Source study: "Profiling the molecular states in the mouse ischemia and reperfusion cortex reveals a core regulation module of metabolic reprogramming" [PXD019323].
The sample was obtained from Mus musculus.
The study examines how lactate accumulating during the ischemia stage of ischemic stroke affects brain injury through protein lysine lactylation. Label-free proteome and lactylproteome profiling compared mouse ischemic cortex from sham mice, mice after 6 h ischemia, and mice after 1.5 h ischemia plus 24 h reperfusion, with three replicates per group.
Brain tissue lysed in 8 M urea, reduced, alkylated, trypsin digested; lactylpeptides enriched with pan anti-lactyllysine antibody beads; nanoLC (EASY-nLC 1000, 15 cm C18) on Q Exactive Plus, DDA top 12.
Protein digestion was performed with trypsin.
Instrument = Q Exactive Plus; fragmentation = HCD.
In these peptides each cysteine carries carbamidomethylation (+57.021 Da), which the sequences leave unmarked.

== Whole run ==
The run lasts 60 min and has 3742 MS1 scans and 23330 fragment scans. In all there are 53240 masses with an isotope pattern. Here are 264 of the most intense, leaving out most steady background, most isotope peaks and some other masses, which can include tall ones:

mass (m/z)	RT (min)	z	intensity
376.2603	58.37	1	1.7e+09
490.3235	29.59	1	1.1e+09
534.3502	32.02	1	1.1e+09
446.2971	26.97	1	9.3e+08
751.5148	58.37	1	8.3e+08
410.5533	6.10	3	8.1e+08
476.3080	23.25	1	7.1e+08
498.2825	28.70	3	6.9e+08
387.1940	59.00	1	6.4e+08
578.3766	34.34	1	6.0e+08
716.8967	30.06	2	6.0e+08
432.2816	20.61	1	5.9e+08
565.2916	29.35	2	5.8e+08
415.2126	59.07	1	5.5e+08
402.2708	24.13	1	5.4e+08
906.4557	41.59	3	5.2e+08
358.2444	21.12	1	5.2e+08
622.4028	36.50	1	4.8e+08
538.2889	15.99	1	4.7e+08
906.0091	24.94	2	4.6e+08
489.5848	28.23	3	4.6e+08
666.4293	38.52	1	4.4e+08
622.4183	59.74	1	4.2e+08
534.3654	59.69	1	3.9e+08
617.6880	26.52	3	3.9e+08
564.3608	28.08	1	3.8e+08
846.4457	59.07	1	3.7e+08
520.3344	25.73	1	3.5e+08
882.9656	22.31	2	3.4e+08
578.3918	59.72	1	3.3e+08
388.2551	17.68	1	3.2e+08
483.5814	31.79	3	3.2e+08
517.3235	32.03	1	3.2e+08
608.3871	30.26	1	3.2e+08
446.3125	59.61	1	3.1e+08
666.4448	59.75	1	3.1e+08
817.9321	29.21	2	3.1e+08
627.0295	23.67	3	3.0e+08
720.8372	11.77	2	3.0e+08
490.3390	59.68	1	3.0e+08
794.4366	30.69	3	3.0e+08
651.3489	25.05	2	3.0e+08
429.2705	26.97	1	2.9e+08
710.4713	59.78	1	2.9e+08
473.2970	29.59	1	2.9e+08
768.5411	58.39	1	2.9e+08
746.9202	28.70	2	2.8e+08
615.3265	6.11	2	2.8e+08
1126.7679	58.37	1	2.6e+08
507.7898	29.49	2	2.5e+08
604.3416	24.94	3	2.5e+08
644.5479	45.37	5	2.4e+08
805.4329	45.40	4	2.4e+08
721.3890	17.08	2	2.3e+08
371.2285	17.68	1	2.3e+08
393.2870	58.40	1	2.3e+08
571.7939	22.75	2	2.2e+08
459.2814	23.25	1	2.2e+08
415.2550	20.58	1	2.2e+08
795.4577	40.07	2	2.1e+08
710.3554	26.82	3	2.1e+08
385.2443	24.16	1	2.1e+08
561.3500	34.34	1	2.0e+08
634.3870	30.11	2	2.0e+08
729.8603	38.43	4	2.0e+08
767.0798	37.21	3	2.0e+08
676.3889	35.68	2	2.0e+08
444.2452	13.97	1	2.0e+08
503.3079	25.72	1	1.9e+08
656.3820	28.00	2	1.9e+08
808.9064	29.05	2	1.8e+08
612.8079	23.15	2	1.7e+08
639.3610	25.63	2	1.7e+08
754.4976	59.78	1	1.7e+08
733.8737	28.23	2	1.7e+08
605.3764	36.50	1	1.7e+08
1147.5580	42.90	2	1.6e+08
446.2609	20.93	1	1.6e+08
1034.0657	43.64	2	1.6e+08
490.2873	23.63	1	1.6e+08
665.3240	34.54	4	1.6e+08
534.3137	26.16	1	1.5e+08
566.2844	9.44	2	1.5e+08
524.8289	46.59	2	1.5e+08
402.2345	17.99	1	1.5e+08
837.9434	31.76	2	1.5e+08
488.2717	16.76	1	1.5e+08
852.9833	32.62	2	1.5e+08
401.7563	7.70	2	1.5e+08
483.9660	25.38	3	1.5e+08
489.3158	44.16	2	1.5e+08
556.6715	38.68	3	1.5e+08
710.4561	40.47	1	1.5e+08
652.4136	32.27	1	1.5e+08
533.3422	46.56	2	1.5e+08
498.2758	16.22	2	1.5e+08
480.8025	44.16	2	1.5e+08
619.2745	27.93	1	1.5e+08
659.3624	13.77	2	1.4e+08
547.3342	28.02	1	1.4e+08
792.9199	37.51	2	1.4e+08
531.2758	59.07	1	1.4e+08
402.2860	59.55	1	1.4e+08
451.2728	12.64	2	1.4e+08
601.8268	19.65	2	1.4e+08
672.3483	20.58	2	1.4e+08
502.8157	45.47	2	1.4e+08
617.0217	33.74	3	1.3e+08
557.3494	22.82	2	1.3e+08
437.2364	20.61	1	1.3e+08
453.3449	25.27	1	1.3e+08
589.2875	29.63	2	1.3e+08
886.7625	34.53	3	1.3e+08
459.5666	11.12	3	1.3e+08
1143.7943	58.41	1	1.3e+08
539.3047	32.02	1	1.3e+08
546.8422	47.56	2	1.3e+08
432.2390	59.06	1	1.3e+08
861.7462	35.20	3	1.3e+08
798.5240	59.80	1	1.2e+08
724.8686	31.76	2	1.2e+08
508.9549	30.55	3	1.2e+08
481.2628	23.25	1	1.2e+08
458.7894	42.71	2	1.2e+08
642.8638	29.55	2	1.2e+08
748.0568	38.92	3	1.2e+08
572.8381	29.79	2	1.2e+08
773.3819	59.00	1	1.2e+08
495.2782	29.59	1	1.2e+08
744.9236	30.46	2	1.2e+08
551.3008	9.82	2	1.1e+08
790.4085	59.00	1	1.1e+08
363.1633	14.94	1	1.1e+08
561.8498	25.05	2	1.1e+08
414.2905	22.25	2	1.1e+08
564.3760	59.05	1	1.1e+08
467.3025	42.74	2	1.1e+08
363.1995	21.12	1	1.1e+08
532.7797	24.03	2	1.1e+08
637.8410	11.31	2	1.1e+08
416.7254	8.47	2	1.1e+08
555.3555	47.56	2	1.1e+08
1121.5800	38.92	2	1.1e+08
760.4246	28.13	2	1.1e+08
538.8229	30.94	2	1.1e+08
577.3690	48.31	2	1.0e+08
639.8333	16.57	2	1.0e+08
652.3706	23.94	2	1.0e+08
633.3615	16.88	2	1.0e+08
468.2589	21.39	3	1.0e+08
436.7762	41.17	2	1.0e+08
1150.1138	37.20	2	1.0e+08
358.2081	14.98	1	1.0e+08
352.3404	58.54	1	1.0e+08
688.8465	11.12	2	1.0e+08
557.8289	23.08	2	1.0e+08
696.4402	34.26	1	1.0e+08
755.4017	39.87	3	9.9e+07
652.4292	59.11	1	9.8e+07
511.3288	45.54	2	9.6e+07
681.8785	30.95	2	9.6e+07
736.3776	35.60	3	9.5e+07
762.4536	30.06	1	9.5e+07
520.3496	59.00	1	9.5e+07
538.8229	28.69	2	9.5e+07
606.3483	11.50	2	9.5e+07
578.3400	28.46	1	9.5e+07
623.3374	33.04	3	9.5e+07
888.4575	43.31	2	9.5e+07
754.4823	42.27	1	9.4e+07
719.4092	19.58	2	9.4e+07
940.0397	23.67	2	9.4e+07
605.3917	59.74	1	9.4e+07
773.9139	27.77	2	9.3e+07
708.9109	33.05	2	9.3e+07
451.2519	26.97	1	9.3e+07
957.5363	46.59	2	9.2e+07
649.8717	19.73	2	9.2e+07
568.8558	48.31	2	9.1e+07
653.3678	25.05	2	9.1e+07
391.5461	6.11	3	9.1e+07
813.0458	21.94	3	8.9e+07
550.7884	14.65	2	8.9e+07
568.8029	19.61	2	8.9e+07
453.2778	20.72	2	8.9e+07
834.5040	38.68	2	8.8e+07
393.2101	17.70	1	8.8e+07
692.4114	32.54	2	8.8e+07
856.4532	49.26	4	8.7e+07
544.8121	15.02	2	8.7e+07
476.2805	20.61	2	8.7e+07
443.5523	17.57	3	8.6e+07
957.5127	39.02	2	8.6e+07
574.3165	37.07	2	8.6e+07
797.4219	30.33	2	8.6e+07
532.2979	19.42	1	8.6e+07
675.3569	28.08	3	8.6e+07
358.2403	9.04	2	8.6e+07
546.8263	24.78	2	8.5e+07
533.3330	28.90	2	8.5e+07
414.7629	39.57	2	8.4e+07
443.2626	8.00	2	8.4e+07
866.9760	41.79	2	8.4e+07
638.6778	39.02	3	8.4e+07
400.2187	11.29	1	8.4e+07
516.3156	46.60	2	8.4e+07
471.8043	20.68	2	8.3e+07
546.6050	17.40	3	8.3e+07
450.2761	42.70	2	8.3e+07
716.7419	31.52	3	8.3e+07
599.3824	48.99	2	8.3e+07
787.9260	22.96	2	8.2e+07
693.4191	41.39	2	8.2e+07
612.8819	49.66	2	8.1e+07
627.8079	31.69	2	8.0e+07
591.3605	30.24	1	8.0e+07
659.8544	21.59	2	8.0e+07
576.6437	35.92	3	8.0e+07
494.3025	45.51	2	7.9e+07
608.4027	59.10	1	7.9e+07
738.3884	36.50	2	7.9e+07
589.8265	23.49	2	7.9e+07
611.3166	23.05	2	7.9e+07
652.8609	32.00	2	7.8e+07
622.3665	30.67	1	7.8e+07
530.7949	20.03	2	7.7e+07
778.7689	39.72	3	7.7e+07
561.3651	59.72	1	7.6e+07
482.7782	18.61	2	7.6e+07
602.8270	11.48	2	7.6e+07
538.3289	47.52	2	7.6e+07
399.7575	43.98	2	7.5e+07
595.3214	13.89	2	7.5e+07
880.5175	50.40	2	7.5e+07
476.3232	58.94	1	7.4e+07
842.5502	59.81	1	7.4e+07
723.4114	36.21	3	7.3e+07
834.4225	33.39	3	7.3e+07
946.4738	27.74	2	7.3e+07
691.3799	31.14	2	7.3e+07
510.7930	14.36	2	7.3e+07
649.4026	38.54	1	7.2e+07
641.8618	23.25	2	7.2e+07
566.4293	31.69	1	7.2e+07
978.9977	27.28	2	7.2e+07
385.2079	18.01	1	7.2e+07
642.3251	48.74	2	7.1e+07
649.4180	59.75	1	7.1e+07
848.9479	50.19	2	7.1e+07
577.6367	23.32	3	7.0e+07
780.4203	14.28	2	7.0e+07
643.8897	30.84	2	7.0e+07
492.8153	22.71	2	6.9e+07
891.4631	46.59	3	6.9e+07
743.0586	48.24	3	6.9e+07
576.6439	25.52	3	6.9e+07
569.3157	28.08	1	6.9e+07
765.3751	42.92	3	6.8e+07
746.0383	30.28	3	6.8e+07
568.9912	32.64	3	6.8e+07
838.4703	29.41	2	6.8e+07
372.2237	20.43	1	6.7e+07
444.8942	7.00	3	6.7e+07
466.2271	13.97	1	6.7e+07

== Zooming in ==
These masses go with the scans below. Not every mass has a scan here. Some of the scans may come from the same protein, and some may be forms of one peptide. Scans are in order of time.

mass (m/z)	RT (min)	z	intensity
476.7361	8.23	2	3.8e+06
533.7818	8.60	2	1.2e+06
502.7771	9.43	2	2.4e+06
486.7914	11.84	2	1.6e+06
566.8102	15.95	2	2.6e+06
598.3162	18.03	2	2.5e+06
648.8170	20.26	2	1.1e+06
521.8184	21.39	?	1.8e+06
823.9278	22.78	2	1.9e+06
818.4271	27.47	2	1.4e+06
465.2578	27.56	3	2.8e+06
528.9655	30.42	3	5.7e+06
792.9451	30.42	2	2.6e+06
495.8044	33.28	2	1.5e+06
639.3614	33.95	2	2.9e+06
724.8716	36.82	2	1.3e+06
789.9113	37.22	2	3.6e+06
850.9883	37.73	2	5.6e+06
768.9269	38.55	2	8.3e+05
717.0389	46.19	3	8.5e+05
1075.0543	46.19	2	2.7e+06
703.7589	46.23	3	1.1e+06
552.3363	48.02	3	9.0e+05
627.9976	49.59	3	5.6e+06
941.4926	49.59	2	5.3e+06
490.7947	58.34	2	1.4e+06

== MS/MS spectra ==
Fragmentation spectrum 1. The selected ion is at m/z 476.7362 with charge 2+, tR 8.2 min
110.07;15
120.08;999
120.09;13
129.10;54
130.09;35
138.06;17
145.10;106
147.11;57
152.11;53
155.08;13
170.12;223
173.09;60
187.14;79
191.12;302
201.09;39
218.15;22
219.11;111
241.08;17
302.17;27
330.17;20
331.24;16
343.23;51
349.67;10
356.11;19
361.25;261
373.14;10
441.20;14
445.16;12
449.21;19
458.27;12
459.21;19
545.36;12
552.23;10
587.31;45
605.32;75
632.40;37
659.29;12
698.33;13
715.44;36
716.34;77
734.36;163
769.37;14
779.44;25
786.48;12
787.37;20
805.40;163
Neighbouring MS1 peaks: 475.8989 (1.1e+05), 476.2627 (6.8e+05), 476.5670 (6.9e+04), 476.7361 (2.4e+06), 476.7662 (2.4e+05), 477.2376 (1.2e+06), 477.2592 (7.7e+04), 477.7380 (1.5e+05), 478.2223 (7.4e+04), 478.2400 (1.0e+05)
Ranked matches:
* FAEEDK[+86.0368]K	90%
Source protein: Endoplasmic reticulum chaperone BiP (Hspa5, P20029)
Fragment matches: 120.08 (F immonium) | 191.12 (a2) | 361.25 (y2) | 805.40 (y6) | 734.36 (y5) | 219.11 (b2) | 605.32 (y4) | 173.09 (internal AE-CO) | 147.11 (y1) | 129.10 (y1-H2O) | 343.23 (y2-H2O) | 587.31 (y4-H2O) | 201.09 (internal AE) | 130.09 (y1-NH3) | 302.17 (internal DK[+86.0368]-CO) | 330.17 (internal DK[+86.0368]) | 445.16 (internal AEED) | 458.27 (y3-H2O)

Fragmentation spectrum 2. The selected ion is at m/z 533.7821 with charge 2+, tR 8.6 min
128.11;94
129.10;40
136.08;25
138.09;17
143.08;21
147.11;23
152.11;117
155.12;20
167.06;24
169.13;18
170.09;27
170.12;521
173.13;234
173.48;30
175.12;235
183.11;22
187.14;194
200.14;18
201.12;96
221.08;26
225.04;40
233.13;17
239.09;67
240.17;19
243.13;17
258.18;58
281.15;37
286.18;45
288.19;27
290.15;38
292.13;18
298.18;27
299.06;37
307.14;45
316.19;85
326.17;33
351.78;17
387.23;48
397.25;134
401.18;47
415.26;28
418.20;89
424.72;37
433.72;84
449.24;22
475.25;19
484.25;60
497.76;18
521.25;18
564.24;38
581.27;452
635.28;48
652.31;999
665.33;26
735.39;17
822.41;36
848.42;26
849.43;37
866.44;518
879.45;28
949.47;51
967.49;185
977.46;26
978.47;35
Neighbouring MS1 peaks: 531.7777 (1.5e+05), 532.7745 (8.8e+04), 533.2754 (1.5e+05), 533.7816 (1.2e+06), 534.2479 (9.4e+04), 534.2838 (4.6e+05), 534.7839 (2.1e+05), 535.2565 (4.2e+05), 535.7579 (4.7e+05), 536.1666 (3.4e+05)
Ranked matches:
* VTK[+86.0368]AYQDR	90%
Source protein: NADH dehydrogenase [ubiquinone] 1 beta subcomplex subunit 10 (Ndufb10, Q9DCS9)
Fragment matches: 652.31 (y5) | 866.44 (y6) | 581.27 (y4) | 175.12 (y1) | 173.13 (a2) | 967.49 (y7) | 397.25 (b3-H2O) | 201.12 (b2) | 418.20 (y3) | 316.19 (internal TK[+86.0368]) | 433.72 (y6++) | 484.25 (y7++) | 258.18 (internal K[+86.0368]A-CO) | 635.28 (y5-NH3) | 387.23 (internal TK[+86.0368]A) | 401.18 (y3-NH3) | 286.18 (internal K[+86.0368]A) | 564.24 (y4-NH3) | 290.15 (y2) | 424.72 (y6-H2O++) | 415.26 (b3) | 298.18 (internal TK[+86.0368]-H2O) | 288.19 (internal TK[+86.0368]-CO) | 136.08 (Y immonium) | 449.24 (internal K[+86.0368]AY) | 183.11 (b2-H2O) | 475.25 (y7-H2O++) | 292.13 (internal YQ)

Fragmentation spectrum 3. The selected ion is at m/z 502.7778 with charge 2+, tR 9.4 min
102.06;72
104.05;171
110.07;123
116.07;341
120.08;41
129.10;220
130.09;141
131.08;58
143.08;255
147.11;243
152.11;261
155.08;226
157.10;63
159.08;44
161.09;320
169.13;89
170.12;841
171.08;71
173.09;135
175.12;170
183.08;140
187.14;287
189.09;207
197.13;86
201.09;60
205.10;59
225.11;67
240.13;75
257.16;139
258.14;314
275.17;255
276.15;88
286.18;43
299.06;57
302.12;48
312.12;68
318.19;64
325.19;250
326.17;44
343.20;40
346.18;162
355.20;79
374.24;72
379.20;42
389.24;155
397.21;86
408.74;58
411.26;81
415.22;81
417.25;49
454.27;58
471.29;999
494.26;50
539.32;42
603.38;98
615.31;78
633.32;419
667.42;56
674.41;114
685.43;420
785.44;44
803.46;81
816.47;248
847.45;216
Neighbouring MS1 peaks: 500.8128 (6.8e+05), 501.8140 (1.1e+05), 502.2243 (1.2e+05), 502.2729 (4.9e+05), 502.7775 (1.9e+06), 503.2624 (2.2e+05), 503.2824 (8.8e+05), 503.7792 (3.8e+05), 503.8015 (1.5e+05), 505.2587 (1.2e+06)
Ranked matches:
* STMK[+86.0368]PVQK	90%
Source protein: Endoplasmic reticulum chaperone BiP (Hspa5, P20029)
Fragment matches: 471.29 (y4) | 685.43 (y5) | 161.09 (a2) | 258.14 (y2-NH3) | 275.17 (y2) | 325.19 (internal PVQ) | 816.47 (y6) | 147.11 (y1) | 129.10 (y1-H2O) | 189.09 (b2) | 104.05 (M immonium) | 130.09 (y1-NH3) | 257.16 (y2-H2O) | 411.26 (internal K[+86.0368]PV) | 374.24 (y3) | 171.08 (b2-H2O) | 408.74 (y6++) | 454.27 (y4-NH3) | 494.26 (p-NH3++) | 302.12 (b3-H2O) | 539.32 (internal K[+86.0368]PVQ)

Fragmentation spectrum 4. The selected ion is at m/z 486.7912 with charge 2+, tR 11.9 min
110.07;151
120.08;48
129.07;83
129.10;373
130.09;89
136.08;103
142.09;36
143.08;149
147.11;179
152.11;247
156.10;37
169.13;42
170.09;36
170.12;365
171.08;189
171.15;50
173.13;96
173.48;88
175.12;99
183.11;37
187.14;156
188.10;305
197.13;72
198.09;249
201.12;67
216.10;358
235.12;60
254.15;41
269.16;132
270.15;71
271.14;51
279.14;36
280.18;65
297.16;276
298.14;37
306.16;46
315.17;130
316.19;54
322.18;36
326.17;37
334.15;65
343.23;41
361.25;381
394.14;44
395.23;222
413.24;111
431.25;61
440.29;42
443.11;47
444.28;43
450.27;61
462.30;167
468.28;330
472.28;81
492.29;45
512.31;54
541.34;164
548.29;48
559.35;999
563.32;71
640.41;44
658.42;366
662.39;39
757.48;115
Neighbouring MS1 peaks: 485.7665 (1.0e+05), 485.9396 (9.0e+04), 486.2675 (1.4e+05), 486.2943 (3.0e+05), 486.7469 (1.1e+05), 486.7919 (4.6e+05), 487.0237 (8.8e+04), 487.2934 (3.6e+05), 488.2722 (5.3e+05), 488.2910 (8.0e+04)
Ranked matches:
* NTVVPTK[+86.0368]K	90%
Source protein: Endoplasmic reticulum chaperone BiP (Hspa5, P20029)
Fragment matches: 559.35 (y4) | 361.25 (y2) | 129.10 (y1-H2O) | 658.42 (y5) | 216.10 (b2) | 188.10 (a2) | 297.16 (b3-H2O) | 198.09 (b2-H2O) | 395.23 (internal PTK[+86.0368]-H2O) | 147.11 (y1) | 462.30 (y3) | 541.34 (y4-H2O) | 315.17 (b3) | 757.48 (y6) | 413.24 (internal PTK[+86.0368]) | 173.13 (internal TV-CO) | 130.09 (y1-NH3) | 197.13 (internal VP) | 201.12 (internal TV) | 280.18 (y4++) | 316.19 (internal TK[+86.0368]) | 512.31 (internal VPTK[+86.0368]) | 640.41 (y5-H2O) | 444.28 (y3-H2O) | 169.13 (internal VP-CO) | 343.23 (y2-H2O) | 298.14 (b3-NH3) | 183.11 (internal TV-H2O)

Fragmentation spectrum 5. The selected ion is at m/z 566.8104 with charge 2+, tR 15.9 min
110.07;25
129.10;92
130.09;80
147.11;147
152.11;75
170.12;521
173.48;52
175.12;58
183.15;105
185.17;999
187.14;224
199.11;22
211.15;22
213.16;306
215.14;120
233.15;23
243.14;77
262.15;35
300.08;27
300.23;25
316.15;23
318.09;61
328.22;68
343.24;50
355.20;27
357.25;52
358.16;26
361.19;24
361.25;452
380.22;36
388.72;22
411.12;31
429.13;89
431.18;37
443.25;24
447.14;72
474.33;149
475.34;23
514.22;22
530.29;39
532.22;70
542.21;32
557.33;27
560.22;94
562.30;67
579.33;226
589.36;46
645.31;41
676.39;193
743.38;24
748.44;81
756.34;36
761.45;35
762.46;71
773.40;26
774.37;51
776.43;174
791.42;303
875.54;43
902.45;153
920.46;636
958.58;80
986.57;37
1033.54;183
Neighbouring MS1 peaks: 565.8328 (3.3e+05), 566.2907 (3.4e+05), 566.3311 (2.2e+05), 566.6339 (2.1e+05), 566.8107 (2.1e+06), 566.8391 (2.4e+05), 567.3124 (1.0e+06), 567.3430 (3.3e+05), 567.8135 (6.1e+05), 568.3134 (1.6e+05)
Ranked matches:
* VLEDSDLK[+86.0368]K	90%
Source protein: Endoplasmic reticulum chaperone BiP (Hspa5, P20029)
Fragment matches: 185.17 (a2) | 920.46 (y7) | 361.25 (y2) | 213.16 (b2) | 791.42 (y6) | 676.39 (y5) | 1033.54 (y8) | 902.45 (y7-H2O) | 474.33 (y3) | 147.11 (y1) | 215.14 (internal LE-CO) | 129.10 (y1-H2O) | 130.09 (y1-NH3) | 243.14 (internal LE) | 447.14 (internal EDSD) | 328.22 (internal LK[+86.0368]) | 318.09 (internal DSD) | 343.24 (y2-H2O) | 589.36 (y4) | 530.29 (internal SDLK[+86.0368]) | 431.18 (internal DSDL) | 300.08 (internal DSD-H2O) | 358.16 (internal LED) | 300.23 (internal LK[+86.0368]-CO) | 443.25 (internal DLK[+86.0368]) | 316.15 (internal SDL)

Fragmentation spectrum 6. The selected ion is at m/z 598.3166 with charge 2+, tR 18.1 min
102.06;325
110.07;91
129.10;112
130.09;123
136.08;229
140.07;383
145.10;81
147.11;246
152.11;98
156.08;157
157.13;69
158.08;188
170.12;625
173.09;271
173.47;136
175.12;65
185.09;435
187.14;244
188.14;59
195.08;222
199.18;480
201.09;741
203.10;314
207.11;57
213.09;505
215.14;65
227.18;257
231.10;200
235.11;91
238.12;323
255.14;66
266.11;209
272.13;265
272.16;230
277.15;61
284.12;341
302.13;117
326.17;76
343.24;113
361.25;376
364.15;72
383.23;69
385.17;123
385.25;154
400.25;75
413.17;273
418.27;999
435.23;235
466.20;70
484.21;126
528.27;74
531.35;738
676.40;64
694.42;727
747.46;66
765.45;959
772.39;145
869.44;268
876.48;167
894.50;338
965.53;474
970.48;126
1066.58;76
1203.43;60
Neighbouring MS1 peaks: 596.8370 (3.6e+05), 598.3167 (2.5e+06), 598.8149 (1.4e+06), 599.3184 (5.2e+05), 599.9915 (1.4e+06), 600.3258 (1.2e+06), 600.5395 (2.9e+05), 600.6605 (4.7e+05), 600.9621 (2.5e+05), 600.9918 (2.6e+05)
Ranked matches:
* ETAEAYLGK[+86.0368]K	90%
Source protein: Endoplasmic reticulum chaperone BiP (Hspa5, P20029)
Fragment matches: 418.27 (y3) | 765.45 (y6) | 201.09 (internal AE) | 531.35 (y4) | 694.42 (y5) | 213.09 (b2-H2O) | 965.53 (y8) | 361.25 (y2) | 284.12 (b3-H2O) | 894.50 (y7) | 102.06 (a1) | 203.10 (a2) | 413.17 (b4-H2O) | 173.09 (internal TA) | 272.13 (internal AEA) | 147.11 (y1) | 272.16 (internal GK[+86.0368]) | 136.08 (Y immonium) | 231.10 (b2) | 876.48 (y7-H2O) | 385.25 (internal LGK[+86.0368]) | 484.21 (b5-H2O) | 130.09 (y1-NH3) | 302.13 (b3) | 343.24 (y2-H2O) | 129.10 (y1-H2O) | 235.11 (internal AY) | 145.10 (internal TA-CO) | 1066.58 (y9) | 400.25 (y3-H2O) | 364.15 (internal EAY) | 383.23 (y6++) | 277.15 (internal YL) | 207.11 (internal AY-CO)

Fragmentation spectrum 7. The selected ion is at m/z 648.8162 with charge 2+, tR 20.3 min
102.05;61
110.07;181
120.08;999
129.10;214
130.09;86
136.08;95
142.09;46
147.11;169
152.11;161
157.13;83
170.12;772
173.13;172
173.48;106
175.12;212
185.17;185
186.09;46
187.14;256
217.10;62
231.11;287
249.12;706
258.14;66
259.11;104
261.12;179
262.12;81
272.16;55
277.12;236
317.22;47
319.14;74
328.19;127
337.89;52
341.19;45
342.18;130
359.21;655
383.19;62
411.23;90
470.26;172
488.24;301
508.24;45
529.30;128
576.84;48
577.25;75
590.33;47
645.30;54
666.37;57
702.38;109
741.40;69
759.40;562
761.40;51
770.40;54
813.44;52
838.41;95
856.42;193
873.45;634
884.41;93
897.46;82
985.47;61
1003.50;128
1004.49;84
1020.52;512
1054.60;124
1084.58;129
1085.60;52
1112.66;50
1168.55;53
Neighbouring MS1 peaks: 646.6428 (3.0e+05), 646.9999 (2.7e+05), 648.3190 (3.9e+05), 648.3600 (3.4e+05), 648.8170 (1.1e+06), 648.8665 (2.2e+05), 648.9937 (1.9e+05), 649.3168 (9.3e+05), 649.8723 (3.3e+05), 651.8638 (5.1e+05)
Ranked matches:
* EFFNGK[+86.0368]EPSR	90%
Source protein: Endoplasmic reticulum chaperone BiP (Hspa5, P20029)
Fragment matches: 120.08 (F immonium) | 249.12 (a2) | 359.21 (y3) | 873.45 (y7) | 759.40 (y6) | 1020.52 (y8) | 488.24 (y4) | 277.12 (b2) | 175.12 (y1) | 856.42 (y7-NH3) | 342.18 (y3-NH3) | 702.38 (y5) | 259.11 (b2-H2O) | 262.12 (internal FN) | 577.25 (b5-H2O) | 319.14 (internal FNG) | 741.40 (y6-H2O) | 102.05 (a1) | 272.16 (internal GK[+86.0368]) | 341.19 (y3-H2O)

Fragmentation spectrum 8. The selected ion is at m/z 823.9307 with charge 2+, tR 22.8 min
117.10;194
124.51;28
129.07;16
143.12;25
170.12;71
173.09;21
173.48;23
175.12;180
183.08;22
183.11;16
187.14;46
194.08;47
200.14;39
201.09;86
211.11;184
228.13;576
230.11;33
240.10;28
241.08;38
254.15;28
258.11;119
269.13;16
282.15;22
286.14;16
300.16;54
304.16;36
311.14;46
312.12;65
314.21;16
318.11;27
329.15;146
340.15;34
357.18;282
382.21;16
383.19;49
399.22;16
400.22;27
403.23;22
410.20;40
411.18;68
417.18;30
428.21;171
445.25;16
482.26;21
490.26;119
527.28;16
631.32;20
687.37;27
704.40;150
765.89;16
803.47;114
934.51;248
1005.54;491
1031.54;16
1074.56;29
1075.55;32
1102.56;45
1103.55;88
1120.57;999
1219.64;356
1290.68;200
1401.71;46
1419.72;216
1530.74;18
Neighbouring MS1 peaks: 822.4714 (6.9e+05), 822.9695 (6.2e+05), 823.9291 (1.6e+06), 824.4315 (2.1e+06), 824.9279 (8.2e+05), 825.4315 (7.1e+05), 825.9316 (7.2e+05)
Ranked matches:
* VQEAVDAMVK[+86.0368]SVER	90%
Source protein: Protein FAM136A (Fam136a, Q9CR98)
Fragment matches: 1120.57 (y9) | 228.13 (b2) | 1005.54 (y8) | 1219.64 (y10) | 357.18 (b3) | 934.51 (y7) | 1419.72 (y12) | 1290.68 (y11) | 211.11 (b2-NH3) | 175.12 (y1) | 428.21 (b4) | 704.40 (y5) | 329.15 (internal QEA) | 490.26 (y4) | 258.11 (internal QE) | 803.47 (y6) | 1103.55 (y9-NH3) | 201.09 (internal EA) | 411.18 (b4-NH3) | 300.16 (internal EAV) | 311.14 (internal QEA-H2O) | 1401.71 (y12-H2O) | 1102.56 (y9-H2O) | 410.20 (b4-H2O) | 200.14 (a2) | 304.16 (y2) | 340.15 (b3-NH3) | 230.11 (internal QE-CO) | 417.18 (internal VDAM) | 240.10 (internal QE-H2O) | 400.22 (a4) | 318.11 (internal DAM) | 687.37 (y5-NH3) | 403.23 (y3) | 183.08 (internal EA-H2O) | 282.15 (internal EAV-H2O) | 173.09 (internal EA-CO) | 1530.74 (y13-NH3) | 286.14 (internal AVD) | 527.28 (b5) | 445.25 (internal MVK[+86.0368]) | 314.21 (internal VK[+86.0368])

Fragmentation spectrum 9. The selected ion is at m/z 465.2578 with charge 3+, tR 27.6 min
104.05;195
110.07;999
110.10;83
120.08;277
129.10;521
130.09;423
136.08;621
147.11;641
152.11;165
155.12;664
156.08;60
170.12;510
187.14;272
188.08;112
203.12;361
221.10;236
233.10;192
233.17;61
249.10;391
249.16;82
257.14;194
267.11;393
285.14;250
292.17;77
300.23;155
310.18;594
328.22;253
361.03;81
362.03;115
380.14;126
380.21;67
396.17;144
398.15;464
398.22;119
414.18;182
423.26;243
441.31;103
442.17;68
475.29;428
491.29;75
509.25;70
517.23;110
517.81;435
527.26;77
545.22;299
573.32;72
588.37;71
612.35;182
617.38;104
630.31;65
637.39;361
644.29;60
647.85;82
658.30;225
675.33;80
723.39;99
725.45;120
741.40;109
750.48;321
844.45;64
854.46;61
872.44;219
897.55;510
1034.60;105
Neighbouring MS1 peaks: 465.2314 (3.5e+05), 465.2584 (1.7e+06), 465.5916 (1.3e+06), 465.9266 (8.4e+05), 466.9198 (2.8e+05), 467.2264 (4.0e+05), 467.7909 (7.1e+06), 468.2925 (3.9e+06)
Ranked matches:
* VMEHFIK[+86.0368]LYK	90%
Source protein: Endoplasmic reticulum chaperone BiP (Hspa5, P20029)
Fragment matches: 110.07 (H immonium) | 147.11 (y1) | 136.08 (Y immonium) | 310.18 (y2) | 129.10 (y1-H2O) | 897.55 (y6) | 398.15 (internal MEH) | 517.81 (y7++) | 475.29 (internal FIK[+86.0368]) | 130.09 (y1-NH3) | 267.11 (internal EH) | 249.10 (internal EH-H2O) | 203.12 (a2) | 637.39 (y4) | 750.48 (y5) | 545.22 (internal MEHF) | 120.08 (F immonium) | 328.22 (internal IK[+86.0368]) | 285.14 (internal HF) | 423.26 (y3) | 104.05 (M immonium) | 257.14 (internal HF-CO) | 612.35 (internal HFIK[+86.0368]) | 414.18 (internal EHF) | 300.23 (internal IK[+86.0368]-CO) | 396.17 (internal EHF-H2O) | 380.14 (internal MEH-H2O) | 398.22 (internal HFI) | 1034.60 (y7) | 441.31 (internal IK[+86.0368]L) | 647.85 (y9++) | 527.26 (internal EHFI) | 292.17 (y2-H2O) | 491.29 (internal K[+86.0368]LY) | 573.32 (y8-H2O++) | 588.37 (internal FIK[+86.0368]L) | 644.29 (b5)

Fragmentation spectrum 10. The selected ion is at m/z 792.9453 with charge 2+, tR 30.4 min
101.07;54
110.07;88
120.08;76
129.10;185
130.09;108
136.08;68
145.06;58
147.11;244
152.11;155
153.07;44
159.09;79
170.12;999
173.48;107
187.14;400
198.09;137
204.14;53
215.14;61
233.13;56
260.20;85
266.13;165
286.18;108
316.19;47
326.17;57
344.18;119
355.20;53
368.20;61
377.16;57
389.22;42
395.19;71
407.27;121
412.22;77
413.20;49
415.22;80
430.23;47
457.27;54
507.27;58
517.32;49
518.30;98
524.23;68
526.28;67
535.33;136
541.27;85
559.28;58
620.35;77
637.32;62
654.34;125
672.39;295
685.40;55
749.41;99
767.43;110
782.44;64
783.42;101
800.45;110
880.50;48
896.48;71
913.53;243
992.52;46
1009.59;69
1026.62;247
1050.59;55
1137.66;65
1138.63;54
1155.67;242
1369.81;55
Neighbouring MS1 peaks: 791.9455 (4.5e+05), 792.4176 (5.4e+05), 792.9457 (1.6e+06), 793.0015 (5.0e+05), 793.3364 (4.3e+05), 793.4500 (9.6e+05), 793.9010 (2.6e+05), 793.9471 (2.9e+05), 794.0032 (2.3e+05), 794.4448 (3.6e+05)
Ranked matches:
* GSAK[+86.0368]ELLQHQFLK	90%
Source protein: non-specific serine/threonine protein kinase (Pak1, G5E884)
Fragment matches: 672.39 (y5) | 1026.62 (y8) | 147.11 (y1) | 913.53 (y7) | 1155.67 (y9) | 129.10 (y1-H2O) | 266.13 (internal QH) | 198.09 (b3-H2O) | 535.33 (y4) | 654.34 (b6-H2O) | 407.27 (y3) | 344.18 (internal K[+86.0368]E) | 767.43 (b7-H2O) | 800.45 (y6) | 130.09 (y1-NH3) | 286.18 (internal AK[+86.0368]) | 783.42 (y6-NH3) | 518.30 (y4-NH3) | 110.07 (H immonium) | 541.27 (b5-H2O) | 260.20 (y2) | 415.22 (internal AK[+86.0368]E) | 412.22 (b4-H2O) | 120.08 (F immonium) | 896.48 (b8-NH3) | 1009.59 (y8-NH3) | 526.28 (internal HQFL) | 1137.66 (y9-H2O) | 145.06 (b2) | 559.28 (b5) | 507.27 (internal LQHQ) | 326.17 (internal K[+86.0368]E-H2O) | 1369.81 (y10) | 685.40 (y10++) | 101.07 (Q immonium) | 1138.63 (y9-NH3) | 457.27 (y7++) | 413.20 (b4-NH3) | 517.32 (y4-H2O) | 430.23 (b4) | 316.19 (internal K[+86.0368]E-CO) | 389.22 (internal QFL)

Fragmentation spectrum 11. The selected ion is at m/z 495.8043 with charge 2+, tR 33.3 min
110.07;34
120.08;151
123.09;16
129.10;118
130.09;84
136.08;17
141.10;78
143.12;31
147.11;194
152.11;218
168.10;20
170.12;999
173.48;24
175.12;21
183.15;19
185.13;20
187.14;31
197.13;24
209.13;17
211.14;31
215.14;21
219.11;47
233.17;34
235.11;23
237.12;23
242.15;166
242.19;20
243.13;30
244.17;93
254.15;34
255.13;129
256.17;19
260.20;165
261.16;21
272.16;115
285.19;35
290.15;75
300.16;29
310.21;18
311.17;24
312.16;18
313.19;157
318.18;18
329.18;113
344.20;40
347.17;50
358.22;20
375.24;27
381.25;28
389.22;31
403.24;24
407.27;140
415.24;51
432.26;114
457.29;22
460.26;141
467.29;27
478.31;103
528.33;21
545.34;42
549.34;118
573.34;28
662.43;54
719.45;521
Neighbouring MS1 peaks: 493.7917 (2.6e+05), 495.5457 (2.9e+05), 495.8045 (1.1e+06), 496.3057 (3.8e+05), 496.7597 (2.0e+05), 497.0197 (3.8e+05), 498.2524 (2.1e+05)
Ranked matches:
* GK[+86.0368]GLAAFLK	90%
Source protein: Splicing factor 3B subunit 1 (Sf3b1, Q99NB9)
Fragment matches: 719.45 (y7) | 147.11 (y1) | 242.15 (internal GLA) | 260.20 (y2) | 313.19 (internal GLAA) | 120.08 (F immonium) | 407.27 (y3) | 255.13 (b2-NH3) | 129.10 (y1-H2O) | 549.34 (y5) | 272.16 (b2) | 329.18 (b3) | 478.31 (y4) | 244.17 (a2) | 130.09 (y1-NH3) | 290.15 (internal AAF) | 662.43 (y6) | 219.11 (internal AF) | 254.15 (b2-H2O) | 233.17 (internal FL-CO) | 467.29 (y8++) | 403.24 (internal LAAF) | 311.17 (b3-H2O) | 261.16 (internal FL) | 242.19 (y2-H2O) | 185.13 (internal LA) | 256.17 (internal LAA) | 312.16 (b3-NH3)

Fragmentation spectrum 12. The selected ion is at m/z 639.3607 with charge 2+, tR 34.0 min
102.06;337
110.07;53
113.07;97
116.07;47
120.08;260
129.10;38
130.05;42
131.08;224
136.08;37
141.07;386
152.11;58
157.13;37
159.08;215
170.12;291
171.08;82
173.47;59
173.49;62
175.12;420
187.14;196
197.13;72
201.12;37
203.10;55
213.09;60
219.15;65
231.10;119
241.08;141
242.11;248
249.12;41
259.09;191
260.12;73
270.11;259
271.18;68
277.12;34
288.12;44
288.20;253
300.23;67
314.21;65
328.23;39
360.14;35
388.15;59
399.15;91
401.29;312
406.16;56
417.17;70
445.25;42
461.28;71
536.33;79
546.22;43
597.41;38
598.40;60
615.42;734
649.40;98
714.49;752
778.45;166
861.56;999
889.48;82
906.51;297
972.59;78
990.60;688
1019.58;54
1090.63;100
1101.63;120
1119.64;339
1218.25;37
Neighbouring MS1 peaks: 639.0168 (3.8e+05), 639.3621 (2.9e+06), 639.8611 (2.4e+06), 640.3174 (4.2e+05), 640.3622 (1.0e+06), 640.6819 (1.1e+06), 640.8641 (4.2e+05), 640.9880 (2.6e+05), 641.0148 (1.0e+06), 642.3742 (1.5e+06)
Ranked matches:
* GTEEFVK[+86.0368]ILR	90%
Source protein: Sodium channel regulatory subunit beta-1 (Scn1b, P97952)
Fragment matches: 861.56 (y6) | 714.49 (y5) | 615.42 (y4) | 990.60 (y7) | 175.12 (y1) | 141.07 (b2-H2O) | 1119.64 (y8) | 102.06 (E immonium) | 401.29 (y3) | 120.08 (F immonium) | 270.11 (b3-H2O) | 288.20 (y2) | 131.08 (a2) | 159.08 (b2) | 259.09 (internal EE) | 241.08 (internal EE-H2O) | 1101.63 (y8-H2O) | 231.10 (internal TE) | 399.15 (b4-H2O) | 972.59 (y7-H2O) | 260.12 (a3) | 461.28 (internal FVK[+86.0368]) | 417.17 (b4) | 271.18 (y2-NH3) | 300.23 (internal K[+86.0368]I-CO) | 314.21 (internal VK[+86.0368]) | 213.09 (internal TE-H2O) | 388.15 (internal EEF-H2O) | 406.16 (internal EEF) | 203.10 (internal TE-CO) | 288.12 (b3) | 546.22 (b5-H2O) | 249.12 (internal EF-CO) | 328.23 (internal K[+86.0368]I) | 597.41 (y4-H2O) | 360.14 (internal TEE) | 277.12 (internal EF)

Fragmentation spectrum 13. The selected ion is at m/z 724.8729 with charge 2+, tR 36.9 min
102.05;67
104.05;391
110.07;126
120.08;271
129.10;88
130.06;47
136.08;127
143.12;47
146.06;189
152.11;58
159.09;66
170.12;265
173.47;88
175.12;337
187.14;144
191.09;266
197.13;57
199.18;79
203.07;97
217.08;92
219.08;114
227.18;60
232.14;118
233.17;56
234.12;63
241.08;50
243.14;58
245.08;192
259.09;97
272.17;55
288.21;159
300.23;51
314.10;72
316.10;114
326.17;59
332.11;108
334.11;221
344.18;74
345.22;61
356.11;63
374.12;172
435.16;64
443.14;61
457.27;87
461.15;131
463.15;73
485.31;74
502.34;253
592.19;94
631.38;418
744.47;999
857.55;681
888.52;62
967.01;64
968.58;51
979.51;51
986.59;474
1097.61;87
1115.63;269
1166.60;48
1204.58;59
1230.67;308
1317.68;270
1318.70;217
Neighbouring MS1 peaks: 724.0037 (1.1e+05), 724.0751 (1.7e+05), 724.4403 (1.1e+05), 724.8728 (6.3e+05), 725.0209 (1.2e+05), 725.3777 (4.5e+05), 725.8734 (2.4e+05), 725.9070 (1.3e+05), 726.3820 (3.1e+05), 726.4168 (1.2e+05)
Ranked matches:
* MSDEEILEK[+86.0368]LR	90%
Source protein: non-specific serine/threonine protein kinase (Pak1, G5E884)
Fragment matches: 744.47 (y5) | 857.55 (y6) | 986.59 (y7) | 631.38 (y4) | 104.05 (M immonium) | 175.12 (y1) | 1230.67 (y9) | 1317.68 (y10) | 1115.63 (y8) | 191.09 (a2) | 502.34 (y3) | 334.11 (b3) | 245.08 (internal DE) | 374.12 (internal DEE) | 288.21 (y2) | 461.15 (internal SDEE) | 316.10 (b3-H2O) | 219.08 (b2) | 332.11 (internal SDE) | 259.09 (internal EE) | 203.07 (internal SD) | 592.19 (b5) | 217.08 (internal DE-CO) | 457.27 (internal LEK[+86.0368]) | 199.18 (internal IL-CO) | 485.31 (y3-NH3) | 344.18 (internal EK[+86.0368]) | 463.15 (b4) | 314.10 (internal SDE-H2O) | 102.05 (E immonium) | 435.16 (a4) | 356.11 (internal DEE-H2O) | 227.18 (internal IL) | 326.17 (internal EK[+86.0368]-H2O) | 243.14 (internal EI) | 968.58 (y7-H2O) | 241.08 (internal EE-H2O)

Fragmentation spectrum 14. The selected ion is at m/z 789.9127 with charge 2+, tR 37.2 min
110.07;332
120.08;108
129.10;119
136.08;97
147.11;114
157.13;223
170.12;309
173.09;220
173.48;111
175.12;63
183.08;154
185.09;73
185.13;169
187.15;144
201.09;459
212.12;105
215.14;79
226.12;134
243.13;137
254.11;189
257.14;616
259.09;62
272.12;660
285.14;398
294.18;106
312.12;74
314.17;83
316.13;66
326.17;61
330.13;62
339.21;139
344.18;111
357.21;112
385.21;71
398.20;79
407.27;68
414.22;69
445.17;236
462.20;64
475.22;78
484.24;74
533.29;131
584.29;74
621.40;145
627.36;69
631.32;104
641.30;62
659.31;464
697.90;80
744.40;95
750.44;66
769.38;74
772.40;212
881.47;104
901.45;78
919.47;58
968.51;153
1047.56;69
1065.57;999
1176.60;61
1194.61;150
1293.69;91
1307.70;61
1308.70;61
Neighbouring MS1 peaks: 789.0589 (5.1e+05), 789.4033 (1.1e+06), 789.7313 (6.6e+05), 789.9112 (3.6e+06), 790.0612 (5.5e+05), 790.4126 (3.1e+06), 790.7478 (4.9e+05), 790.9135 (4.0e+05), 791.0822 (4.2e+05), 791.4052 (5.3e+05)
Ranked matches:
* EAALEPSMEK[+86.0368]IFK	90%
Source protein: Growth hormone-inducible transmembrane protein (Ghitm, Q91VC9)
Fragment matches: 1065.57 (y8) | 272.12 (b3) | 659.31 (internal PSMEK[+86.0368]) | 201.09 (b2) | 445.17 (internal EPSM) | 157.13 (internal AL-CO) | 173.09 (a2) | 772.40 (internal PSMEK[+86.0368]I) | 254.11 (b3-H2O) | 185.13 (internal AL) | 183.08 (b2-H2O) | 968.51 (y7) | 1194.61 (y9) | 621.40 (y4) | 243.13 (internal LE) | 533.29 (y8++) | 129.10 (y1-H2O) | 147.11 (y1) | 357.21 (a4) | 344.18 (internal EK[+86.0368]) | 120.08 (F immonium) | 294.18 (y2) | 314.17 (internal ALE) | 215.14 (internal LE-CO) | 475.22 (internal MEK[+86.0368]) | 185.09 (internal PS) | 385.21 (b4) | 1047.56 (y8-H2O) | 407.27 (y3) | 750.44 (y5) | 316.13 (internal PSM) | 326.17 (internal EK[+86.0368]-H2O) | 1308.70 (y10 isotope) | 1176.60 (y9-H2O) | 1307.70 (y10)

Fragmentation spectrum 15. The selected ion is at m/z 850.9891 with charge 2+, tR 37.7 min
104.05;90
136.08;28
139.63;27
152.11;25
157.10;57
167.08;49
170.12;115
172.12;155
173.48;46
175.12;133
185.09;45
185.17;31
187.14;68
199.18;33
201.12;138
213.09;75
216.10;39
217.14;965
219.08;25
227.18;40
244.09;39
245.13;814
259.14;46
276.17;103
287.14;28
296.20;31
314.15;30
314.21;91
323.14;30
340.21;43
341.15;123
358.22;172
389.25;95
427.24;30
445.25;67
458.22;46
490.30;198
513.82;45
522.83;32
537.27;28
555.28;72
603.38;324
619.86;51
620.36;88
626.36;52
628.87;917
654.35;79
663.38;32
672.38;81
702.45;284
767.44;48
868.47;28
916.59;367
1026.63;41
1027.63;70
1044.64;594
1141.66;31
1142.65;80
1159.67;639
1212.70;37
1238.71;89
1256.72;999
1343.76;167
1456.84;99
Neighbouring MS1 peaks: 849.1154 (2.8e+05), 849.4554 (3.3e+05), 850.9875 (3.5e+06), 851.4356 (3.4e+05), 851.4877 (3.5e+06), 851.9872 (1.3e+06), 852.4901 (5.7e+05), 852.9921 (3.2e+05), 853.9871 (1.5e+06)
Ranked matches:
* MLLSPDQK[+86.0368]VLTITR	90%
Source protein: Hepatic and glial cell adhesion molecule (Hepacam, Q640R3)
Fragment matches: 1256.72 (y10) | 217.14 (a2) | 628.87 (y10++) | 245.13 (b2) | 1159.67 (y9) | 1044.64 (y8) | 916.59 (y7) | 603.38 (y5) | 702.45 (y6) | 490.30 (y4) | 358.22 (b3) | 1343.76 (y11) | 201.12 (internal LS) | 175.12 (y1) | 341.15 (internal PDQ) | 276.17 (y2) | 1456.84 (y12) | 389.25 (y3) | 314.21 (internal K[+86.0368]V) | 104.05 (M immonium) | 1238.71 (y10-H2O) | 620.36 (y10-NH3++) | 672.38 (y11++) | 1142.65 (y9-NH3) | 654.35 (internal PDQK[+86.0368]V) | 213.09 (internal PD) | 555.28 (internal PDQK[+86.0368]) | 1027.63 (y8-NH3) | 445.25 (b4) | 157.10 (internal SP-CO) | 619.86 (y10-H2O++) | 167.08 (internal SP-H2O) | 458.22 (internal DQK[+86.0368]) | 259.14 (y2-NH3) | 185.09 (internal SP) | 513.82 (y8-H2O++) | 340.21 (b3-H2O) | 1026.63 (y8-H2O) | 227.18 (internal LL) | 244.09 (internal DQ) | 216.10 (internal DQ-CO) | 199.18 (internal LL-CO) | 663.38 (y11-H2O++) | 522.83 (y8++) | 1141.66 (y9-H2O) | 427.24 (b4-H2O)

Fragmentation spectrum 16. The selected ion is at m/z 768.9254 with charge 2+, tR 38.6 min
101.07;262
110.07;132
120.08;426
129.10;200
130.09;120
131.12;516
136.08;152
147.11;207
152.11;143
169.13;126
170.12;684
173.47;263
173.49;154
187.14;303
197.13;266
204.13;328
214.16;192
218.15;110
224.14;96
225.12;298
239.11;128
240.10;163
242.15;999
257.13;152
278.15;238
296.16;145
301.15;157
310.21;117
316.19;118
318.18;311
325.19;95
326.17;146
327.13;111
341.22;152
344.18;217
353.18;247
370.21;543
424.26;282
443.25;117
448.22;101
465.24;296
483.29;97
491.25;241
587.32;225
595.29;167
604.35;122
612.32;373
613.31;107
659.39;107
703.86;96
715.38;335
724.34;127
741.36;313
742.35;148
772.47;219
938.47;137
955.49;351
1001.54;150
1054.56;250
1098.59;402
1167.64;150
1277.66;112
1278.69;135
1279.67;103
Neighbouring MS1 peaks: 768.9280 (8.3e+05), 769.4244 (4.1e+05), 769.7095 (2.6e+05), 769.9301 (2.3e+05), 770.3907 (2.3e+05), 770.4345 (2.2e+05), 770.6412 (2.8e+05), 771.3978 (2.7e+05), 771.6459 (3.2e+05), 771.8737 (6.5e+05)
Ranked matches:
* IQQLVK[+86.0368]EFFNGK	90%
Source protein: Endoplasmic reticulum chaperone BiP (Hspa5, P20029)
Fragment matches: 242.15 (b2) | 370.21 (b3) | 120.08 (F immonium) | 612.32 (y5) | 955.49 (y7) | 204.13 (y2) | 741.36 (y6) | 318.18 (y3) | 225.12 (b2-NH3) | 465.24 (y4) | 101.07 (Q immonium) | 1054.56 (y8) | 353.18 (b3-NH3) | 491.25 (internal K[+86.0368]EF) | 344.18 (internal K[+86.0368]E) | 147.11 (y1) | 129.10 (y1-H2O) | 214.16 (a2) | 595.29 (y5-NH3) | 301.15 (y3-NH3) | 341.22 (internal QLV) | 257.13 (internal QQ) | 1167.64 (y9) | 326.17 (internal K[+86.0368]E-H2O) | 938.47 (y7-NH3) | 724.34 (y6-NH3) | 130.09 (y1-NH3) | 316.19 (internal K[+86.0368]E-CO) | 443.25 (internal VK[+86.0368]E) | 448.22 (y4-NH3) | 483.29 (b4) | 224.14 (b2-H2O)

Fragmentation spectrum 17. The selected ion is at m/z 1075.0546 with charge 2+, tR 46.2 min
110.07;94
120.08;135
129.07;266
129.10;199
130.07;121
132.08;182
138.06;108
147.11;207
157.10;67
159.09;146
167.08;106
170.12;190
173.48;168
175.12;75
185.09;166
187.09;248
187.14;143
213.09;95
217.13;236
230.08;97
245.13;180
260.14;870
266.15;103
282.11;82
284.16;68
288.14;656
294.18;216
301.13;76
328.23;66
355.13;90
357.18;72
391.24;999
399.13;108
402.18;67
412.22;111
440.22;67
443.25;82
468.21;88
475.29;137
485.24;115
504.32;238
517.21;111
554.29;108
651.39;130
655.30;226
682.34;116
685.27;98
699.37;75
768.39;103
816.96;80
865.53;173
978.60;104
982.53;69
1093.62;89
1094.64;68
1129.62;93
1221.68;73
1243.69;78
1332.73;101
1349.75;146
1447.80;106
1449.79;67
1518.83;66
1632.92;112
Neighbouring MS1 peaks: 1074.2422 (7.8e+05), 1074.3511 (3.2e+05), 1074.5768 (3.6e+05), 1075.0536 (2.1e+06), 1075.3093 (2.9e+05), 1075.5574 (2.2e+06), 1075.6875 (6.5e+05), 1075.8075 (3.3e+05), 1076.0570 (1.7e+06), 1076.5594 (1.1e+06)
Ranked matches:
* TWNDPSVQQDIK[+86.0368]FLPFK	90%
Source protein: Endoplasmic reticulum chaperone BiP (Hspa5, P20029)
Fragment matches: 391.24 (y3) | 260.14 (a2) | 288.14 (b2) | 504.32 (y4) | 217.13 (internal PF-CO) | 655.30 (internal PSVQQD) | 294.18 (y2) | 147.11 (y1) | 129.10 (y1-H2O) | 245.13 (internal PF) | 865.53 (y6) | 185.09 (internal PS) | 1349.75 (y10) | 159.09 (W immonium) | 475.29 (internal IK[+86.0368]F) | 120.08 (F immonium) | 651.39 (y5) | 485.24 (internal QQDI) | 1632.92 (y13) | 412.22 (internal PSVQ) | 517.21 (b4) | 167.08 (internal PS-H2O) | 978.60 (y7) | 266.15 (internal PSV-H2O) | 1332.73 (y10-NH3) | 230.08 (internal ND) | 213.09 (internal DP) | 1093.62 (y8) | 443.25 (internal DIK[+86.0368]) | 816.96 (y13++) | 301.13 (internal WN) | 1221.68 (y9) | 357.18 (internal QDI) | 284.16 (internal PSV) | 157.10 (internal PS-CO) | 402.18 (b3) | 328.23 (internal IK[+86.0368]) | 1518.83 (y12-NH3)

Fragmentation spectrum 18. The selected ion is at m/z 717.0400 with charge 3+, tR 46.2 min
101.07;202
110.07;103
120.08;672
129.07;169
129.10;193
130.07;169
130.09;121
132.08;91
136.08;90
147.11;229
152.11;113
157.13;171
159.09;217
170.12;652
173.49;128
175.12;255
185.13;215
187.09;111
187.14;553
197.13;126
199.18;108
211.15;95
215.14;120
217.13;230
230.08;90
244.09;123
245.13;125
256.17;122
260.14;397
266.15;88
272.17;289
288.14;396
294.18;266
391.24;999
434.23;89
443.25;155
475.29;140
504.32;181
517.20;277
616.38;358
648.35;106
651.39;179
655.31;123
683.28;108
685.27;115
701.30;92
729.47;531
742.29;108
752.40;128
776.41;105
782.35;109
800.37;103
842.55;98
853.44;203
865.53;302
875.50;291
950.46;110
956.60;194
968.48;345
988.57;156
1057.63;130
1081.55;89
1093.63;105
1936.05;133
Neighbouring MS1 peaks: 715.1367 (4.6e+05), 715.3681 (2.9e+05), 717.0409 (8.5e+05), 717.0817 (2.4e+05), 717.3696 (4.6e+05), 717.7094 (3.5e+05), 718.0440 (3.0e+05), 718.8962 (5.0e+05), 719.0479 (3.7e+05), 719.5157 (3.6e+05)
The same neutral mass as scan 17, in a different charge state and at about the same time. Recurring here: that scan's b4, y1, y2, y3, y4, y5, y6 and y8.
Ranked matches:
* TWNDPSVQQDIK[+86.0368]FLPFK	90%
Source protein: Endoplasmic reticulum chaperone BiP (Hspa5, P20029)
Fragment matches: 391.24 (y3) | 120.08 (F immonium) | 260.14 (a2) | 288.14 (b2) | 865.53 (y6) | 517.20 (b4) | 294.18 (y2) | 147.11 (y1) | 159.09 (W immonium) | 101.07 (Q immonium) | 129.10 (y1-H2O) | 504.32 (y4) | 651.39 (y5) | 443.25 (internal DIK[+86.0368]) | 475.29 (internal IK[+86.0368]F) | 655.31 (internal PSVQQD) | 130.09 (y1-NH3) | 782.35 (b7-H2O) | 683.28 (b6-H2O) | 1093.63 (y8) | 800.37 (b7) | 701.30 (b6)

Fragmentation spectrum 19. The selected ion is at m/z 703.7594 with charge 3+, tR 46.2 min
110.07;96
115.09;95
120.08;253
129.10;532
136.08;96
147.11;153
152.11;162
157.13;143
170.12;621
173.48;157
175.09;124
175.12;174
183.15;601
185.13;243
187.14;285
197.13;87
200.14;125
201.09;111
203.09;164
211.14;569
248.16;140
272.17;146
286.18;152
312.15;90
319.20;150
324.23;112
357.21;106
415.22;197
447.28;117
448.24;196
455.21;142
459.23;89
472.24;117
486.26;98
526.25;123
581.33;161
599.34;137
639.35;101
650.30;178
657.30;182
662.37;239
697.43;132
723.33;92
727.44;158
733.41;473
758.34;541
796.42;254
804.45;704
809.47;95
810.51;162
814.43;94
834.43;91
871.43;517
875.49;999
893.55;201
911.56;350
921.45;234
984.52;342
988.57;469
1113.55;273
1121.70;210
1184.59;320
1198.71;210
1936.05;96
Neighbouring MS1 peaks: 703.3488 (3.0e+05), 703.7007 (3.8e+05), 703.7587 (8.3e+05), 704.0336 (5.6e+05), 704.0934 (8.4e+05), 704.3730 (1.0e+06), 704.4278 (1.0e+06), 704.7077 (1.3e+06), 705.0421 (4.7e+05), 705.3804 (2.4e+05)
Ranked matches:
* IAKPLSSLTPLIAAAK[+86.0368]EATK	90%
Source protein: non-specific serine/threonine protein kinase (Pak1, G5E884)
Fragment matches: 875.49 (y8) | 804.45 (y7) | 129.10 (y1-H2O) | 733.41 (y6) | 988.57 (y9) | 911.56 (b9) | 185.13 (b2) | 662.37 (y5) | 1198.71 (y11) | 1121.70 (b11) | 893.55 (b9-H2O) | 415.22 (internal AK[+86.0368]E) | 810.51 (b8) | 147.11 (y1) | 319.20 (y3) | 157.13 (a2) | 248.16 (y2) | 599.34 (internal PLSSLT) | 697.43 (b7) | 447.28 (b9-H2O++) | 324.23 (internal PLI) | 357.21 (internal AAK[+86.0368]) | 486.26 (internal AAK[+86.0368]E) | 197.13 (b4-NH3++)

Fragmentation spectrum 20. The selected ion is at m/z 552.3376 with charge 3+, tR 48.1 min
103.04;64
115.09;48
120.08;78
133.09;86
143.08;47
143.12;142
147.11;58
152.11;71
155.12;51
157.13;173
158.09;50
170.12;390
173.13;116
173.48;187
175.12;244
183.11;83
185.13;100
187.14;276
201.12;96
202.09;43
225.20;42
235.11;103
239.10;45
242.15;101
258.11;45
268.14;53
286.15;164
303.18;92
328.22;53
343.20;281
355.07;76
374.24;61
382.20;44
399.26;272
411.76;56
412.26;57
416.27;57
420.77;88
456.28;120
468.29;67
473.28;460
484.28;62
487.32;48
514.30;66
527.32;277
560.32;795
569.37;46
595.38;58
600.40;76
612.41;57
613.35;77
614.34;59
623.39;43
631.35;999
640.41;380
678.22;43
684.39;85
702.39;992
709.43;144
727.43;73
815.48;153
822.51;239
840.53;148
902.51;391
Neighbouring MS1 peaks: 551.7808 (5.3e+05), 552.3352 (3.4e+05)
Ranked matches:
* ALK[+86.0368]QLLSLAASGLQR	90%
Source protein: Nucleoporin p58/p45 (Nup58, Q8R332)
Fragment matches: 631.35 (y6) | 702.39 (y7) | 560.32 (y5) | 473.28 (y4) | 902.51 (y9) | 640.41 (b5) | 343.20 (internal K[+86.0368]Q) | 527.32 (b4) | 399.26 (b3) | 175.12 (y1) | 822.51 (b7-H2O) | 157.13 (a2) | 286.15 (y2-NH3) | 815.48 (y8) | 840.53 (b7) | 173.13 (internal LS-CO) | 242.15 (internal QL) | 185.13 (b2) | 201.12 (internal LS) | 303.18 (y2) | 420.77 (b7++) | 684.39 (y7-H2O) | 183.11 (internal LS-H2O) | 613.35 (y6-H2O) | 727.43 (y13-NH3++) | 412.26 (b7-H2O++ isotope) | 416.27 (y3) | 612.41 (a5) | 411.76 (b7-H2O++) | 328.22 (internal LK[+86.0368]) | 158.09 (y1-NH3) | 115.09 (internal AA-CO) | 143.08 (internal AA) | 569.37 (internal LK[+86.0368]QL) | 623.39 (b5-NH3)

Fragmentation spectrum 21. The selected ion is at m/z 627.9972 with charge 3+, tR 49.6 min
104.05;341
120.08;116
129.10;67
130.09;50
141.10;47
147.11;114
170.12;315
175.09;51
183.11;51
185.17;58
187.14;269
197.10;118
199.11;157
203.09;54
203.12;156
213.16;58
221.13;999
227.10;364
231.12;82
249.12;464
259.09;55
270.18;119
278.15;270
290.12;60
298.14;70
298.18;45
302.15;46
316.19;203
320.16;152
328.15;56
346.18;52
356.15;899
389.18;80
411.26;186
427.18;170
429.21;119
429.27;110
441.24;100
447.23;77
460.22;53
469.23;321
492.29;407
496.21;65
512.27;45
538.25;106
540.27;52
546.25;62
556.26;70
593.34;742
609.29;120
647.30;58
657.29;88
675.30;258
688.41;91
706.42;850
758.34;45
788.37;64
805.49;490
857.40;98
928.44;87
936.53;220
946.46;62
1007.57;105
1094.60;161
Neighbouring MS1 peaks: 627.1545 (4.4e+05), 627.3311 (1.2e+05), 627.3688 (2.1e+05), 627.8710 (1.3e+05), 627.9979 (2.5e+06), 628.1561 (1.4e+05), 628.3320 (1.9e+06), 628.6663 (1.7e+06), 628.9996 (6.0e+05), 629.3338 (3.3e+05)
Ranked matches:
* TFAPEEISAMVLTK[+86.0368]MK	90%
Source protein: Endoplasmic reticulum chaperone BiP (Hspa5, P20029)
Fragment matches: 221.13 (a2) | 356.15 (internal PEE) | 706.42 (y5) | 593.34 (y4) | 805.49 (y6) | 249.12 (b2) | 492.29 (y3) | 227.10 (internal PE) | 104.05 (M immonium) | 469.23 (internal PEEI) | 278.15 (y2) | 675.30 (b6) | 936.53 (y7) | 316.19 (internal TK[+86.0368]) | 411.26 (internal LTK[+86.0368]-H2O) | 427.18 (internal APEE) | 1094.60 (y9) | 199.11 (internal PE-CO) | 203.12 (internal MV-CO) | 320.16 (b3) | 120.08 (F immonium) | 147.11 (y1) | 429.27 (internal LTK[+86.0368]) | 1007.57 (y8) | 857.40 (b8-H2O) | 688.41 (y5-H2O) | 657.29 (b6-H2O) | 928.44 (b9-H2O) | 231.12 (internal MV) | 389.18 (internal SAMV) | 447.23 (internal TK[+86.0368]M) | 298.14 (internal APE) | 556.26 (internal PEEIS) | 129.10 (y1-H2O) | 946.46 (b9) | 290.12 (internal SAM) | 647.30 (a6) | 185.17 (internal VL-CO) | 213.16 (internal VL) | 259.09 (internal EE) | 203.09 (internal AM) | 346.18 (internal K[+86.0368]M) | 175.09 (internal AM-CO) | 130.09 (y1-NH3) | 302.15 (b3-H2O) | 298.18 (internal TK[+86.0368]-H2O)

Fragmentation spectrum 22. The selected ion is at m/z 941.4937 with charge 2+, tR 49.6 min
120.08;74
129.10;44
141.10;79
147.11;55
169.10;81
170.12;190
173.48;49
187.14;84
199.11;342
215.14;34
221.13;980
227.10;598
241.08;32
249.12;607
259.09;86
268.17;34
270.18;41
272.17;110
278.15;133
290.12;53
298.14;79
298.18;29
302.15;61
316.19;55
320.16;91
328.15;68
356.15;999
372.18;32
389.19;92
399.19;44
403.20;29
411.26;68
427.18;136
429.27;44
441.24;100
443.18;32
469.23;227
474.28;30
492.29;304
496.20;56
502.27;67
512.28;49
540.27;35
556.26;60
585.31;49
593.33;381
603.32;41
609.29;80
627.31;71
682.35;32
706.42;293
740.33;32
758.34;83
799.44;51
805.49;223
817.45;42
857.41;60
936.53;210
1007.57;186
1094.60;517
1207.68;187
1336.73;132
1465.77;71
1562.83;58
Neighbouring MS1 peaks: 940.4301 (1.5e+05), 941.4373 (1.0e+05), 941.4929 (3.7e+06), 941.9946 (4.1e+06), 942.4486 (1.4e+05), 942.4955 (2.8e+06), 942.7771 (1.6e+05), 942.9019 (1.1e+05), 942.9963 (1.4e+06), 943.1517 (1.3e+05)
Same neutral mass as scan 21, at another charge and at about the same time. Shared peaks include scan 21's y2, y3, y4, y5, y6, y7, y8 and y9.
Ranked matches:
* TFAPEEISAMVLTK[+86.0368]MK	90%
Source protein: Endoplasmic reticulum chaperone BiP (Hspa5, P20029)
Fragment matches: 356.15 (internal PEE) | 221.13 (a2) | 249.12 (b2) | 227.10 (internal PE) | 1094.60 (y9) | 593.33 (y4) | 199.11 (internal PE-CO) | 492.29 (y3) | 706.42 (y5) | 469.23 (internal PEEI) | 805.49 (y6) | 936.53 (y7) | 1207.68 (y10) | 1007.57 (y8) | 427.18 (internal APEE) | 278.15 (y2) | 1336.73 (y11) | 389.19 (internal SAMV) | 320.16 (b3) | 259.09 (internal EE) | 187.14 (internal LT-CO) | 169.10 (internal AP) | 141.10 (internal AP-CO) | 298.14 (internal APE) | 120.08 (F immonium) | 1465.77 (y12) | 411.26 (internal LTK[+86.0368]-H2O) | 302.15 (b3-H2O) | 857.41 (b8-H2O) | 1562.83 (y13) | 147.11 (y1) | 316.19 (internal TK[+86.0368]) | 290.12 (internal SAM) | 129.10 (y1-H2O) | 429.27 (internal LTK[+86.0368]) | 215.14 (internal LT) | 372.18 (internal EEI) | 241.08 (internal EE-H2O) | 474.28 (y3-H2O) | 298.18 (internal TK[+86.0368]-H2O) | 403.20 (internal ISAM)

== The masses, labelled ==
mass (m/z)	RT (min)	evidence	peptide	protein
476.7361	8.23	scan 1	FAEEDK[+86.0368]K	Hspa5
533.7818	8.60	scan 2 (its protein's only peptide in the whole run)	VTK[+86.0368]AYQDR	Ndufb10 (rests on one peptide)
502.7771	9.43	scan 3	STMK[+86.0368]PVQK	Hspa5
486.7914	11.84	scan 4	NTVVPTK[+86.0368]K	Hspa5
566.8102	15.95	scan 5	VLEDSDLK[+86.0368]K	Hspa5
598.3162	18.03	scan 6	ETAEAYLGK[+86.0368]K	Hspa5
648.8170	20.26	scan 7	EFFNGK[+86.0368]EPSR	Hspa5
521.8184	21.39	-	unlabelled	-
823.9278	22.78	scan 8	VQEAVDAMVK[+86.0368]SVER	Fam136a
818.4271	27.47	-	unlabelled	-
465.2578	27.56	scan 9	VMEHFIK[+86.0368]LYK	Hspa5
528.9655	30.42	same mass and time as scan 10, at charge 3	GSAK[+86.0368]ELLQHQFLK	Pak1
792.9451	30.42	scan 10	GSAK[+86.0368]ELLQHQFLK	Pak1
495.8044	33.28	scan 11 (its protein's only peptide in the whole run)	GK[+86.0368]GLAAFLK	Sf3b1 (rests on one peptide)
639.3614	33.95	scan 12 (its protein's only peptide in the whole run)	GTEEFVK[+86.0368]ILR	Scn1b (rests on one peptide)
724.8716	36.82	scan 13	MSDEEILEK[+86.0368]LR	Pak1
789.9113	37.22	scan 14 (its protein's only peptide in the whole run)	EAALEPSMEK[+86.0368]IFK	Ghitm (rests on one peptide)
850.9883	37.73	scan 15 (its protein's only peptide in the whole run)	MLLSPDQK[+86.0368]VLTITR	Hepacam (rests on one peptide)
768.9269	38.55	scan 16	IQQLVK[+86.0368]EFFNGK	Hspa5
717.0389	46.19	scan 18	TWNDPSVQQDIK[+86.0368]FLPFK	Hspa5
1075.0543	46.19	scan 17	TWNDPSVQQDIK[+86.0368]FLPFK	Hspa5
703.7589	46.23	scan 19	IAKPLSSLTPLIAAAK[+86.0368]EATK	Pak1
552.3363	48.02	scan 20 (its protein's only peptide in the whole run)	ALK[+86.0368]QLLSLAASGLQR	Nup58 (rests on one peptide)
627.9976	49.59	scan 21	TFAPEEISAMVLTK[+86.0368]MK	Hspa5
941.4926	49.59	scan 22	TFAPEEISAMVLTK[+86.0368]MK	Hspa5
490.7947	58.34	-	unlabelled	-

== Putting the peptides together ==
- Scans 1, 3, 4, 5, 6, 7, 9, 16, 17, 18, 21 and 22: 10 peptides of Endoplasmic reticulum chaperone BiP (Hspa5, P20029). These scans cover residues 103-119, 140-165, 263-272, 338-354, 372-387, 441-448 and 549-555 of its 655 residues.
- Scans 10, 13 and 19: 3 peptides of non-specific serine/threonine protein kinase (Pak1, G5E884). These scans cover residues 247-257 and 509-541 of its 544 residues.